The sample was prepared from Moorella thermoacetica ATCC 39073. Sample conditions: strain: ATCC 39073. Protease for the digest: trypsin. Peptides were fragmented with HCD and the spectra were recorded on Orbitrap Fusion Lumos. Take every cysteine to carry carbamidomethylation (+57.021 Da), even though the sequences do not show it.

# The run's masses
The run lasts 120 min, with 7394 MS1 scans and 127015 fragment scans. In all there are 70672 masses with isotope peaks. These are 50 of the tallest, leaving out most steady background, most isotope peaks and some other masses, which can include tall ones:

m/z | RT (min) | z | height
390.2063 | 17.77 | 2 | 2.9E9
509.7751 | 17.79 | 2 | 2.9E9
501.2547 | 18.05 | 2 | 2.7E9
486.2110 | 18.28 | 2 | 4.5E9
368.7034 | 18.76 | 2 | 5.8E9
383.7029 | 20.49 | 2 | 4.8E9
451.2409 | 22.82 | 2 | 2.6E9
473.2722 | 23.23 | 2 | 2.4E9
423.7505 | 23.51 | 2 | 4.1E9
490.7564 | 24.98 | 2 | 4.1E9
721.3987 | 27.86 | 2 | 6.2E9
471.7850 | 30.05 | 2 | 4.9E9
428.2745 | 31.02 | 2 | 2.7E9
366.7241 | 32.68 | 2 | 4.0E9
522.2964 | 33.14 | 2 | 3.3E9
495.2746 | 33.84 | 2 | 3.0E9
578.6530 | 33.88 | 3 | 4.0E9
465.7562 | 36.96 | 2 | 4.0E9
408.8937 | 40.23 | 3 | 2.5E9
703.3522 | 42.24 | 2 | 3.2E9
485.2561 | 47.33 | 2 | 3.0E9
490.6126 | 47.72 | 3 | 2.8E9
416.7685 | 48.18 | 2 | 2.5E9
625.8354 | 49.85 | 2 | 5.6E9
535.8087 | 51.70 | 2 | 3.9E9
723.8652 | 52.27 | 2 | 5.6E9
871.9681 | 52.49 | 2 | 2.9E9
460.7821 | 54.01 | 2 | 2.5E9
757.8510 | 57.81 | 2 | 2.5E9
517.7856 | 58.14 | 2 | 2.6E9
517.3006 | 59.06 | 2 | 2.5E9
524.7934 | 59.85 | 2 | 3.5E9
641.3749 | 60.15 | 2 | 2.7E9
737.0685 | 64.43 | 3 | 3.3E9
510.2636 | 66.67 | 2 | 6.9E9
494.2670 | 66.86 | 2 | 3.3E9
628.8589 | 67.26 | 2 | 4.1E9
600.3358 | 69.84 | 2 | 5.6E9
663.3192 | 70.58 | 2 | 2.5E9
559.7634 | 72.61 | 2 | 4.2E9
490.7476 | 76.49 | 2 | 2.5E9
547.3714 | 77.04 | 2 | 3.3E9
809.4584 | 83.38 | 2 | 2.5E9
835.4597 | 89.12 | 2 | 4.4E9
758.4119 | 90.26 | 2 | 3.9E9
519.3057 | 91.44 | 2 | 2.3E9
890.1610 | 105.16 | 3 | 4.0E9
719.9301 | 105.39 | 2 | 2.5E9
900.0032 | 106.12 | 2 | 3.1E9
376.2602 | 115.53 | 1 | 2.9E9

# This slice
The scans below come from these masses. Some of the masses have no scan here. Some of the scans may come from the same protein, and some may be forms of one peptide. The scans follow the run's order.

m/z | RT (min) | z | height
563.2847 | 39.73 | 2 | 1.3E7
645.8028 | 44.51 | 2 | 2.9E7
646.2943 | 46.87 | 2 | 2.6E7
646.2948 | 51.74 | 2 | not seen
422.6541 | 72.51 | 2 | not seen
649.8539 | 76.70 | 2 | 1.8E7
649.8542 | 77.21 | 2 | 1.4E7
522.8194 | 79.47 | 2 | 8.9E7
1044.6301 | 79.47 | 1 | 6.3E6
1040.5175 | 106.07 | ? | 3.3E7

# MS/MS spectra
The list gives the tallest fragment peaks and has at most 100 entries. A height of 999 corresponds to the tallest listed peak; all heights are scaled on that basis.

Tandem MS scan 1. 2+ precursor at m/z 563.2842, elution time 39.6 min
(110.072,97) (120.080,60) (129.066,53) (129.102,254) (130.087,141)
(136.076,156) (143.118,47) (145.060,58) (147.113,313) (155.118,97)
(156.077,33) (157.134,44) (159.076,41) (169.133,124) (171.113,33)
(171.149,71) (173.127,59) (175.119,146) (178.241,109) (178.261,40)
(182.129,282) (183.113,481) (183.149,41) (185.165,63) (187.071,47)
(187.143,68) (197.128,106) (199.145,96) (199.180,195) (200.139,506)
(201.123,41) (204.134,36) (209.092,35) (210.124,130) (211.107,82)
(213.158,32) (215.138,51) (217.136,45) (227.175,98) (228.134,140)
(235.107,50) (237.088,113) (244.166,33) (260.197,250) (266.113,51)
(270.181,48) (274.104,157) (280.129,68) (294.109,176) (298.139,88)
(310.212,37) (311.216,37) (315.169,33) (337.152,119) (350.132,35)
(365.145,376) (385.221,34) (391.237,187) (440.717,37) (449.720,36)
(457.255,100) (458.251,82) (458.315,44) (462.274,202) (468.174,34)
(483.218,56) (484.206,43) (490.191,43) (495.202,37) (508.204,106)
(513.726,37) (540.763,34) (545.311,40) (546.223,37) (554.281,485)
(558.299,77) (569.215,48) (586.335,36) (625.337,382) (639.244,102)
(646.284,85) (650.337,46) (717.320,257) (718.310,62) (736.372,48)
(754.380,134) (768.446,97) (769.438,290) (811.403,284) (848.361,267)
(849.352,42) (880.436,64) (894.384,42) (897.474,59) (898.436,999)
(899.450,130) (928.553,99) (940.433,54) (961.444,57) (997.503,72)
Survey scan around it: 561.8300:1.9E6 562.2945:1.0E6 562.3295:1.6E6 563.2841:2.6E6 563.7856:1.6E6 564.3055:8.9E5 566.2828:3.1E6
Fragment assignments: 147.113 is y1 | 260.197 is y2 | 391.237 is y3 | 462.274 is y4 | 625.337 is y5 | 754.380 is y6 | 811.403 is y7 | 898.436 is y8 | 449.720 is y8²⁺ | 997.503 is y9 | 228.134 is b2 | 315.169 is b3 | 129.102 is y1-H2O | 130.087 is y1-NH3 | 736.372 is y6-H2O | 440.717 is y8-H2O²⁺ | 210.124 is b2-H2O | 211.107 is b2-NH3 | 298.139 is b3-NH3 | 483.218 is b5-H2O | 484.206 is b5-NH3 | 646.284 is b6-H2O | 717.320 is b7-H2O | 718.310 is b7-NH3 | 848.361 is b8-H2O | 849.352 is b8-NH3 | 961.444 is b9-H2O | 200.139 is a2 | 554.281 is precursor-H2O²⁺ | 145.060 is int. SG | 159.076 is int. GE-CO | 187.071 is int. GE | 235.107 is int. YA | 274.104 is int. SGE | 350.132 is int. GEY | 136.076 is immonium Y
Interpretation: QVSGEYAMLK
Assignment confidence: very high, 99%
Other candidates: nothing close

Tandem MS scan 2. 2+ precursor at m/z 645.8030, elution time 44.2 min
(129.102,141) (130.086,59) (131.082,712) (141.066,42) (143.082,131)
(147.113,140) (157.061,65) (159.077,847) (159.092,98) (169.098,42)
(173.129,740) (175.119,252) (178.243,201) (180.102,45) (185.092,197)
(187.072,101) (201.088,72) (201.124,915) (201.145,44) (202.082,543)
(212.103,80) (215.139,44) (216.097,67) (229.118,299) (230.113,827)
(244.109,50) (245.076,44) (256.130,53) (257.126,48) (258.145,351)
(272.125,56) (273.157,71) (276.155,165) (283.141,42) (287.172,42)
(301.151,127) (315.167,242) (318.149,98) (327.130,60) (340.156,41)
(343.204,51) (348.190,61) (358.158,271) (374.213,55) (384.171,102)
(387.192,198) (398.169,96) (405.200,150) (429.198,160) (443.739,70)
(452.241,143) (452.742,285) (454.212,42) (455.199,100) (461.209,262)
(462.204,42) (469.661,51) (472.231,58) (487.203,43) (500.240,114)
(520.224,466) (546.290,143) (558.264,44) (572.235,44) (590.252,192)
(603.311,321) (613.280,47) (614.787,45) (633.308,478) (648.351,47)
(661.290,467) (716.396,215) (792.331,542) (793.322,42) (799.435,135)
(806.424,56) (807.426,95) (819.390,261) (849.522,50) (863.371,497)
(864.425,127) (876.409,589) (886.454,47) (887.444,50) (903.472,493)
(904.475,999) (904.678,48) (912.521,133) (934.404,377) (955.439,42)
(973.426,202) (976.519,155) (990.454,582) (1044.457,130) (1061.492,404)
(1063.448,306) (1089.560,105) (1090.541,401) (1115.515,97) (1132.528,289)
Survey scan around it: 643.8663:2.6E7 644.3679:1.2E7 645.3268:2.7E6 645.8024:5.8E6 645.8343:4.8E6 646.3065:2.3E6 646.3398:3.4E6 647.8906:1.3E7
Fragment assignments: 147.113 is y1 | 276.155 is y2 | 405.200 is y3 | 520.224 is y4 | 633.308 is y5 | 819.390 is y6 | 876.409 is y7 | 990.454 is y8 | 1061.492 is y9 | 1132.528 is y10 | 159.077 is b2 | 230.113 is b3 | 301.151 is b4 | 129.102 is y1-H2O | 130.086 is y1-NH3 | 258.145 is y2-H2O | 387.192 is y3-H2O | 973.426 is y8-NH3 | 1044.457 is y9-NH3 | 141.066 is b2-H2O | 212.103 is b3-H2O | 283.141 is b4-H2O | 398.169 is b5-NH3 | 131.082 is a2 | 273.157 is a4 | 257.126 is int. AAN | 487.203 is int. LDEE | 159.092 is immonium W
Interpretation: SAAANGWLDEEK
Assignment confidence: very high, 99%
Other candidates: nothing close
Probable co-eluting peptide: DIEAAMAEGNDR, 2+, precursor 646.28. Ions: 175.119 is y1 | 229.118 is b2 | 358.158 is b3 | 429.198 is b4 | 461.209 is y4 | 590.252 is y5 | 661.290 is y6 | 792.331 is y7 | 863.371 is y8 | 934.404 is y9 | 1063.448 is y10

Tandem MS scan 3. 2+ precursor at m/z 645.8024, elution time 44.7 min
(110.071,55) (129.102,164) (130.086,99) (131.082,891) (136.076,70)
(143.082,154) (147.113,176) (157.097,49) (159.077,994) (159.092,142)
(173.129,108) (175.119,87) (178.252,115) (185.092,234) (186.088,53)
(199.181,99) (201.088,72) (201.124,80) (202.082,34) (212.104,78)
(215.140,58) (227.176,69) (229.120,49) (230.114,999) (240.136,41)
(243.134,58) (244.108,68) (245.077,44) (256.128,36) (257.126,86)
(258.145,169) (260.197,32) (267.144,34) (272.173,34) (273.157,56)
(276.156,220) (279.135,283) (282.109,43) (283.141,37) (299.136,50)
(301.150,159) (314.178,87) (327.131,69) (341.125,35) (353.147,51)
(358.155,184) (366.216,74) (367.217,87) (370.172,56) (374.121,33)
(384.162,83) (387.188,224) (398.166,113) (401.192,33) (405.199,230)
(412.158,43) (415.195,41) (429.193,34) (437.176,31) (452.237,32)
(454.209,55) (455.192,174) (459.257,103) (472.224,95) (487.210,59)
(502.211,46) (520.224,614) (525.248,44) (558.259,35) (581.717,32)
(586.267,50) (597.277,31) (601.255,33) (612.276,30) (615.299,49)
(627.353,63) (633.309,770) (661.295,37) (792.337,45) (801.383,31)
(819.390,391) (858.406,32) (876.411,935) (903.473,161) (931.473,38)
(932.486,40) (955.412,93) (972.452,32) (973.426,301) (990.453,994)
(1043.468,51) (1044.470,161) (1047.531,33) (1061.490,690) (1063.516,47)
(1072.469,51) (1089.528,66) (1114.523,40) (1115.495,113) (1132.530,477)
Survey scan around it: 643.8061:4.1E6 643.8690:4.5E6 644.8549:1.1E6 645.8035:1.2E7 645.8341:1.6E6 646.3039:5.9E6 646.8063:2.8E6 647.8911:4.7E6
The same precursor as scan 2 and at about the same time. Shared peaks include that scan's y3, y4, y5, y6, y7, y8, y9 and y10.
Fragment assignments: 147.113 is y1 | 276.156 is y2 | 405.199 is y3 | 520.224 is y4 | 633.309 is y5 | 819.390 is y6 | 876.411 is y7 | 990.453 is y8 | 1061.490 is y9 | 1132.530 is y10 | 159.077 is b2 | 230.114 is b3 | 301.150 is b4 | 415.195 is b5 | 129.102 is y1-H2O | 130.086 is y1-NH3 | 258.145 is y2-H2O | 387.188 is y3-H2O | 502.211 is y4-H2O | 615.299 is y5-H2O | 801.383 is y6-H2O | 401.192 is y6-H2O²⁺ | 858.406 is y7-H2O | 972.452 is y8-H2O | 973.426 is y8-NH3 | 1044.470 is y9-NH3 | 1114.523 is y10-H2O | 1115.495 is y10-NH3 | 558.259 is y10-NH3²⁺ | 212.104 is b3-H2O | 283.141 is b4-H2O | 398.166 is b5-NH3 | 454.209 is b6-H2O | 455.192 is b6-NH3 | 131.082 is a2 | 273.157 is a4 | 143.082 is int. AA | 186.088 is int. AN | 201.124 is int. LD-CO | 229.120 is int. LD | 244.108 is int. GW | 245.077 is int. DE | 257.126 is int. AAN | 358.155 is int. NGW | 374.121 is int. DEE | 159.092 is immonium W
Interpretation: SAAANGWLDEEK
Assignment confidence: very high, 99%
Other candidates: nothing close

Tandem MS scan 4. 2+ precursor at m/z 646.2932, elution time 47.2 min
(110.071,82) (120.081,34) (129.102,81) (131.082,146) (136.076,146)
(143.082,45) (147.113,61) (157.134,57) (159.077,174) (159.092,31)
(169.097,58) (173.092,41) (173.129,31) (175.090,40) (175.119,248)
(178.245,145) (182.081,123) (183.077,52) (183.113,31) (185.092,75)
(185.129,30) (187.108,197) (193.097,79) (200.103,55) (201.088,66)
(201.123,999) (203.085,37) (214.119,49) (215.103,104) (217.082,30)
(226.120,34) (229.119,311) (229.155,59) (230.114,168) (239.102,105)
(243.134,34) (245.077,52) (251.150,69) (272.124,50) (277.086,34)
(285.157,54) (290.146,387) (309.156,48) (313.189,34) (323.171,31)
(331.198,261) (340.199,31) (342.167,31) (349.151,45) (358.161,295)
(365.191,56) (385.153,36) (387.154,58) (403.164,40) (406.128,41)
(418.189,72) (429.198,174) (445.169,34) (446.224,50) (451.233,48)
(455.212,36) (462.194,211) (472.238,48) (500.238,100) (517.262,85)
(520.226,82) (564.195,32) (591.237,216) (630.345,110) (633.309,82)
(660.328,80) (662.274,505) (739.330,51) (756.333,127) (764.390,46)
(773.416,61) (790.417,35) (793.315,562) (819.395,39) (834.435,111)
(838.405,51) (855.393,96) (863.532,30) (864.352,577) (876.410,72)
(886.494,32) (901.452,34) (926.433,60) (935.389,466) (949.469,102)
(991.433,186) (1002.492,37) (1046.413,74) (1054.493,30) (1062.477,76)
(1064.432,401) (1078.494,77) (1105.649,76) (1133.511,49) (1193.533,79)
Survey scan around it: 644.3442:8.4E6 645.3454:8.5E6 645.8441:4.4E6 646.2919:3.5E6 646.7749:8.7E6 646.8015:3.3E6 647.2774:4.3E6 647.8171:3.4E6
Against scan 2, the neutral mass is about 0.98 Da heavier. Shared peaks include scan 2's b2, b3, y1, y4, y5, y6 and y7. Shifted by that mass: that scan's y8 to 991.433, y9 to 1062.477, y10 to 1133.511.
Fragment assignments: 147.113 is y1 | 520.226 is y4 | 633.309 is y5 | 819.395 is y6 | 876.410 is y7 | 991.433 is y8 | 1062.477 is y9 | 1133.511 is y10 | 159.077 is b2 | 230.114 is b3 | 129.102 is y1-H2O | 131.082 is a2 | 159.092 is immonium W
Interpretation: SAAAN(deam)GWLDEEK
Assignment confidence: high, 90%
Other candidates: nothing close

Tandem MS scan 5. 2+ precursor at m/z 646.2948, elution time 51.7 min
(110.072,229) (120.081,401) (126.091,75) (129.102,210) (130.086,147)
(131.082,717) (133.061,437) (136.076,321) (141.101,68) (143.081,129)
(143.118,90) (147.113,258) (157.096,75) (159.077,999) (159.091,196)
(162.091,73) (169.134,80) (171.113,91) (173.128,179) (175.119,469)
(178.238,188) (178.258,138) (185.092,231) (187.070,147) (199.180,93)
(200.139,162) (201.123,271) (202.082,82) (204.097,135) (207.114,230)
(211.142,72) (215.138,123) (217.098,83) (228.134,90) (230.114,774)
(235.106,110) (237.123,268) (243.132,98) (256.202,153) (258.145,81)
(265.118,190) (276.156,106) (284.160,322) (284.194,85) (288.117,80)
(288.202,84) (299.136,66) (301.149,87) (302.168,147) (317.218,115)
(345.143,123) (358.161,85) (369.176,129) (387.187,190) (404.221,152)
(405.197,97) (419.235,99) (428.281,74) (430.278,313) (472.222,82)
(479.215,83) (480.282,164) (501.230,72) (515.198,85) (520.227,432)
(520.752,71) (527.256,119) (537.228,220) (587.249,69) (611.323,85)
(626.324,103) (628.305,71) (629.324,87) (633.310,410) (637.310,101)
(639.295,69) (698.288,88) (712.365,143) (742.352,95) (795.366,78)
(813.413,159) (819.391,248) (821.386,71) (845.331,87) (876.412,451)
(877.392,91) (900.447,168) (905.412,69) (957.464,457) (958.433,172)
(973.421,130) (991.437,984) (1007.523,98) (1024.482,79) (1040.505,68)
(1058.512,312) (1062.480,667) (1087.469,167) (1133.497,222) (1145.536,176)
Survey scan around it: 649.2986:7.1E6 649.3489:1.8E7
Same precursor as scan 4, but 5 min later. Shared peaks include scan 4's b3, y1, y4, y5, y6, y7, y8 and y9.
Fragment assignments: 147.113 is y1 | 276.156 is y2 | 405.197 is y3 | 520.227 is y4 | 633.310 is y5 | 819.391 is y6 | 876.412 is y7 | 991.437 is y8 | 1062.480 is y9 | 159.077 is b2 | 230.114 is b3 | 301.149 is b4 | 129.102 is y1-H2O | 130.086 is y1-NH3 | 258.145 is y2-H2O | 387.187 is y3-H2O | 973.421 is y8-H2O | 131.082 is a2 | 358.161 is int. LDE | 472.222 is int. N(deam)GWL | 159.091 is immonium W
Interpretation: SAAAN(deam)GWLDEEK
Assignment confidence: very high, 99%
Other candidates: nothing close

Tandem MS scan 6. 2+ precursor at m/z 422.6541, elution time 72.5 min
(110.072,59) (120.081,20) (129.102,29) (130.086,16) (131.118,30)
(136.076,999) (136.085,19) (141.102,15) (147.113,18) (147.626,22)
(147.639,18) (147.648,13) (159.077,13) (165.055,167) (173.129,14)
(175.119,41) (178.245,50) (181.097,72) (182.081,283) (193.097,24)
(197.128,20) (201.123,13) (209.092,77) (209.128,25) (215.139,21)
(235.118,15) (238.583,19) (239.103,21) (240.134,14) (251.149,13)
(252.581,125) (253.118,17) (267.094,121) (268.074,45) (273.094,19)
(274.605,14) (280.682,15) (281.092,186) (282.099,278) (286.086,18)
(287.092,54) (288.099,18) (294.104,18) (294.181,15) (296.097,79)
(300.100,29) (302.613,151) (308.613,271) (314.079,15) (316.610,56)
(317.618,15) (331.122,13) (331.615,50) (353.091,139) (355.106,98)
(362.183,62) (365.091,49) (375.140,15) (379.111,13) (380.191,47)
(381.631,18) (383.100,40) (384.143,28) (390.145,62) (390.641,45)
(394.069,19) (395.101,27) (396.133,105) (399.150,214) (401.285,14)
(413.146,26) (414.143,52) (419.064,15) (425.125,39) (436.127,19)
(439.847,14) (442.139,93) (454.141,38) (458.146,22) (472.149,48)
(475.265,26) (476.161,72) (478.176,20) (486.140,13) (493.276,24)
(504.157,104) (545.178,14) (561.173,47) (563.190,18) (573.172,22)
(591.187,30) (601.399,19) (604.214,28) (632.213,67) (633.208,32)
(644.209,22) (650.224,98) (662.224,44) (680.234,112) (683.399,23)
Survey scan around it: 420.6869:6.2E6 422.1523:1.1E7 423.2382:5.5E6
Fragment assignments: none made
Interpretation: none found

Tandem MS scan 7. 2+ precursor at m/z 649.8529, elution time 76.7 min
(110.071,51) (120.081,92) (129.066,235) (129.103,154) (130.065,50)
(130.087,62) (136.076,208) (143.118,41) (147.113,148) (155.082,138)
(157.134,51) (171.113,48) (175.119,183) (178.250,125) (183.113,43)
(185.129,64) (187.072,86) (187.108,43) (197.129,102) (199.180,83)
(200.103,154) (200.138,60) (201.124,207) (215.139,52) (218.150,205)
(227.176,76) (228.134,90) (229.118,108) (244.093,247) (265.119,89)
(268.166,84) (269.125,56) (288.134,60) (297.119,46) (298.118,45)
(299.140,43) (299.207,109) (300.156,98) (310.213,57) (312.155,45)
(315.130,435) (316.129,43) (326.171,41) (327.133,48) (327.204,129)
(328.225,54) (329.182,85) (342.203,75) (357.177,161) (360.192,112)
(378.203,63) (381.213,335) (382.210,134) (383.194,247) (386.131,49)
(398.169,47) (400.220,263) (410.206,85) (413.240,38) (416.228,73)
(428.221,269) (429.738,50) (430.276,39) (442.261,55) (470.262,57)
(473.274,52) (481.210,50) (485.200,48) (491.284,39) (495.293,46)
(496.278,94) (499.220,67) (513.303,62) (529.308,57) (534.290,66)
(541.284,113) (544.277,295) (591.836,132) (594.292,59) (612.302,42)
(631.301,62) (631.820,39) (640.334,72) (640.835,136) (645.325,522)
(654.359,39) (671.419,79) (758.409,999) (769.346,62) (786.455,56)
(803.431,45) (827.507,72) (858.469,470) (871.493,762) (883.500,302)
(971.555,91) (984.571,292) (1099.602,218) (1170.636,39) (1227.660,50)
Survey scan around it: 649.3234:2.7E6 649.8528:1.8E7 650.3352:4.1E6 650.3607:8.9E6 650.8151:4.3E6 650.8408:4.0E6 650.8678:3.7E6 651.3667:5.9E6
Fragment assignments: 147.113 is y1 | 218.150 is y2 | 381.213 is y3 | 544.277 is y4 | 645.325 is y5 | 758.409 is y6 | 871.493 is y7 | 984.571 is y8 | 1099.602 is y9 | 1170.636 is y10 | 1227.660 is y11 | 129.066 is b2 | 200.103 is b3 | 315.130 is b4 | 129.103 is y1-H2O | 130.087 is y1-NH3 | 200.138 is y2-H2O | 201.124 is y2-NH3 | 297.119 is b4-H2O | 410.206 is b5-H2O | 187.072 is int. AD | 197.129 is int. IT-H2O | 199.180 is int. LI-CO | 215.139 is int. IT | 227.176 is int. LI | 229.118 is int. DL | 244.093 is int. GAD | 265.119 is int. TY | 299.140 is int. YY-CO | 300.156 is int. ADL | 310.213 is int. IIT-H2O | 327.133 is int. YY | 328.225 is int. IIT | 342.203 is int. DLI | 357.177 is int. GADL | 360.192 is int. ITY-H2O | 378.203 is int. ITY | 398.169 is int. YYA | 413.240 is int. ADLI | 491.284 is int. IITY | 499.220 is int. TYYA | 136.076 is immonium Y
Interpretation: AGADLIITYYAK
Assignment confidence: very high, 99%
Other candidates: nothing close

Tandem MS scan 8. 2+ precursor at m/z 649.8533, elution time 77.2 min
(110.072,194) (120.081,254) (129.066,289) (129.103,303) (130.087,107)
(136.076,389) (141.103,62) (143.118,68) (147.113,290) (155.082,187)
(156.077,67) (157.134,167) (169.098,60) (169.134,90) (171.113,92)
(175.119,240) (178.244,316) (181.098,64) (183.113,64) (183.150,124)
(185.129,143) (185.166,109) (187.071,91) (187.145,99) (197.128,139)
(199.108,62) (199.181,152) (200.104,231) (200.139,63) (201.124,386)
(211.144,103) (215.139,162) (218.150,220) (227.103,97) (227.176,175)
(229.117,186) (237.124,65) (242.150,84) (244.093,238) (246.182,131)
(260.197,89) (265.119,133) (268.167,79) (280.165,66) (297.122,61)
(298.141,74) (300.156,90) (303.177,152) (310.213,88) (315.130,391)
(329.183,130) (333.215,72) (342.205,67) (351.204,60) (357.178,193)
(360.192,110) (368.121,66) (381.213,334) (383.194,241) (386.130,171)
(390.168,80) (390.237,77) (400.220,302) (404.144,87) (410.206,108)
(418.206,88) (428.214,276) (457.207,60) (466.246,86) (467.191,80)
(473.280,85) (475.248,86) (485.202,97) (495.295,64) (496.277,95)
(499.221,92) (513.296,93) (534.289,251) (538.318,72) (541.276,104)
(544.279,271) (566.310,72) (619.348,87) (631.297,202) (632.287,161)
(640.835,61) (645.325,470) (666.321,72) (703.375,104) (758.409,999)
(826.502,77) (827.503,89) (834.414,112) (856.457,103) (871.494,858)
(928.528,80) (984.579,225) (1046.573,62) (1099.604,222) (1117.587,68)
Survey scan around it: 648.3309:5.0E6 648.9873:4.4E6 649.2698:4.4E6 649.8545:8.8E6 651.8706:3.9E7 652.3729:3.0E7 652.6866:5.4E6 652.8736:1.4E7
The same precursor as scan 7 and at about the same time. The peaks in common include that scan's y2, y3, y4, y5, y6, y7, y8 and y9.
Fragment assignments: 147.113 is y1 | 218.150 is y2 | 381.213 is y3 | 544.279 is y4 | 645.325 is y5 | 758.409 is y6 | 871.494 is y7 | 984.579 is y8 | 1099.604 is y9 | 129.066 is b2 | 200.104 is b3 | 315.130 is b4 | 428.214 is b5 | 129.103 is y1-H2O | 130.087 is y1-NH3 | 200.139 is y2-H2O | 201.124 is y2-NH3 | 297.122 is b4-H2O | 410.206 is b5-H2O | 400.220 is a5 | 244.093 is int. GAD | 300.156 is int. ADL | 342.205 is int. DLI | 357.178 is int. GADL | 499.221 is int. TYYA | 136.076 is immonium Y
Interpretation: AGADLIITYYAK
Assignment confidence: very high, 99%
Other candidates: nothing close

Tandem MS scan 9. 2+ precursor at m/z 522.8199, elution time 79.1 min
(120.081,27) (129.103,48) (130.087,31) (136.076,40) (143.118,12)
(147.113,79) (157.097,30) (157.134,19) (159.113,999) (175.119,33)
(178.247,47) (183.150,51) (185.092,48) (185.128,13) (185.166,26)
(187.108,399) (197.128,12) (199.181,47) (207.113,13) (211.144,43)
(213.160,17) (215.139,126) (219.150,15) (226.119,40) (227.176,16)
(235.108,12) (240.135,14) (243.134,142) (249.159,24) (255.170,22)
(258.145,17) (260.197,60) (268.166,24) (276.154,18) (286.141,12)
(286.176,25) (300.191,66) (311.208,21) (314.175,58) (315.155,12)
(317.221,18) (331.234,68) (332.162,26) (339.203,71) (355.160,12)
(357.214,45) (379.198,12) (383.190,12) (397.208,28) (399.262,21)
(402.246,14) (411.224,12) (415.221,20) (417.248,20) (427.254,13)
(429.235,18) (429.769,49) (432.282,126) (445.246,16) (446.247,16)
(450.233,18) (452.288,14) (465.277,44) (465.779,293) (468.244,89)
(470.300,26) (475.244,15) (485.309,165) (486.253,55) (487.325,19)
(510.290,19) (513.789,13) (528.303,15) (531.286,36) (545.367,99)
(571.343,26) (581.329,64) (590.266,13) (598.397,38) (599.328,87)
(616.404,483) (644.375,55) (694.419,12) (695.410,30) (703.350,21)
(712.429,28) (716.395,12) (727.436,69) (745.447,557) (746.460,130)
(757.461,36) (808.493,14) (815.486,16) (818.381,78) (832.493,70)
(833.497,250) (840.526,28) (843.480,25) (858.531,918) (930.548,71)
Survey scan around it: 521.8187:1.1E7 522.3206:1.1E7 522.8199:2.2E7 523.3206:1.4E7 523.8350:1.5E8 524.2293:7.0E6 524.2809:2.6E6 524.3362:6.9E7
Fragment assignments: 147.113 is y1 | 260.197 is y2 | 331.234 is y3 | 432.282 is y4 | 545.367 is y5 | 616.404 is y6 | 745.447 is y7 | 858.531 is y8 | 429.769 is y8²⁺ | 187.108 is b2 | 300.191 is b3 | 429.235 is b4 | 129.103 is y1-H2O | 130.087 is y1-NH3 | 598.397 is y6-H2O | 727.436 is y7-H2O | 840.526 is y8-H2O | 470.300 is y9-H2O²⁺ | 411.224 is b4-H2O | 159.113 is a2 | 157.134 is int. AL-CO | 185.128 is int. AL | 185.166 is int. VL-CO | 197.128 is int. LT-H2O | 213.160 is int. VL | 215.139 is int. LT | 243.134 is int. LE | 268.166 is int. ALT-H2O | 286.176 is int. ALT | 357.214 is int. ALTA | 399.262 is int. LTAI | 415.221 is int. EALT | 427.254 is int. LEAL
Interpretation: SVLEALTAIK
Assignment confidence: very high, 99%
Other candidates: nothing close
Probable co-eluting peptide: LLDLDNWR, 2+, precursor 522.78. Ions: 175.119 is y1 | 227.176 is b2 | 475.244 is y3 | 590.266 is y4 | 703.350 is y5 | 818.381 is y6

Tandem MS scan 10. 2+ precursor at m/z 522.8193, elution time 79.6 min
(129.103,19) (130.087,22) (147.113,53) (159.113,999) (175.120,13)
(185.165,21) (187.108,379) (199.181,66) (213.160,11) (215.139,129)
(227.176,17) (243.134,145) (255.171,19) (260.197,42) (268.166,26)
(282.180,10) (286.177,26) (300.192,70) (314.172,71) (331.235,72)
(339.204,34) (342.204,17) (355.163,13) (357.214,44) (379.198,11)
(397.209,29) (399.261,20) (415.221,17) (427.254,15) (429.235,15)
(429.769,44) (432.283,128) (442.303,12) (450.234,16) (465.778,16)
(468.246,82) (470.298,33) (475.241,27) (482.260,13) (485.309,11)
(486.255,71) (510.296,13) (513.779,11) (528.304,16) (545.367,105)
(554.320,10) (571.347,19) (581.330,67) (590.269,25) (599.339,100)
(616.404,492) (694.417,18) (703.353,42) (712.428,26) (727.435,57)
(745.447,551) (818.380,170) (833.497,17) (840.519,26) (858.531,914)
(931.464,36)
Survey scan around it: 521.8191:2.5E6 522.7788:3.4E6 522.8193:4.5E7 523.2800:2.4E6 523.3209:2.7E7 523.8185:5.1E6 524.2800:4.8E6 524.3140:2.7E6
The same precursor as scan 9 and at about the same time. Recurring here: scan 9's y2, y3, y4, y5, y6, y7, y8 and y8²⁺.
Fragment assignments: 147.113 is y1 | 260.197 is y2 | 331.235 is y3 | 432.283 is y4 | 545.367 is y5 | 616.404 is y6 | 745.447 is y7 | 858.531 is y8 | 429.769 is y8²⁺ | 187.108 is b2 | 300.192 is b3 | 429.235 is b4 | 129.103 is y1-H2O | 130.087 is y1-NH3 | 727.435 is y7-H2O | 840.519 is y8-H2O | 470.298 is y9-H2O²⁺ | 282.180 is b3-H2O | 482.260 is b5-H2O | 159.113 is a2 | 185.165 is int. VL-CO | 213.160 is int. VL | 215.139 is int. LT | 243.134 is int. LE | 268.166 is int. ALT-H2O | 286.177 is int. ALT | 314.172 is int. LEA | 357.214 is int. ALTA | 399.261 is int. LTAI | 415.221 is int. EALT | 427.254 is int. LEAL
Interpretation: SVLEALTAIK
Assignment confidence: very high, 99%
Other candidates: nothing close
Probable co-eluting peptide: LLDLDNWR, 2+, precursor 522.78. Ions: 175.120 is y1 | 227.176 is b2 | 342.204 is b3 | 475.241 is y3 | 590.269 is y4 | 703.353 is y5 | 818.380 is y6 | 931.464 is y7

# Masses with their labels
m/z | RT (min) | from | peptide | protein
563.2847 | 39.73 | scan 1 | QVSGEYAMLK | Delta-aminolevulinic acid dehydratase (Q2RJ29)
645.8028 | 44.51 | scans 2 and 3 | SAAANGWLDEEK | Delta-aminolevulinic acid dehydratase (Q2RJ29)
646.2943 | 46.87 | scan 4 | SAAAN(deam)GWLDEEK | Delta-aminolevulinic acid dehydratase (Q2RJ29)
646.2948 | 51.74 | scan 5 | SAAAN(deam)GWLDEEK | Delta-aminolevulinic acid dehydratase (Q2RJ29)
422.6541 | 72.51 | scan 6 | unlabelled | -
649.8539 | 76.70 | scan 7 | AGADLIITYYAK | Delta-aminolevulinic acid dehydratase (Q2RJ29)
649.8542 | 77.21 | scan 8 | AGADLIITYYAK | Delta-aminolevulinic acid dehydratase (Q2RJ29)
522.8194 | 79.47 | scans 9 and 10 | SVLEALTAIK | Delta-aminolevulinic acid dehydratase (Q2RJ29)
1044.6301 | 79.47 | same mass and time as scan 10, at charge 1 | SVLEALTAIK | Delta-aminolevulinic acid dehydratase (Q2RJ29)
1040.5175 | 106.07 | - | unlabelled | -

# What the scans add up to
- Scans 1, 2, 3, 4, 5, 7, 8, 9 and 10: 4 peptides of Delta-aminolevulinic acid dehydratase (Moth_1246, Q2RJ29). These scans cover residues 273-304 and 306-317 of its 324 residues.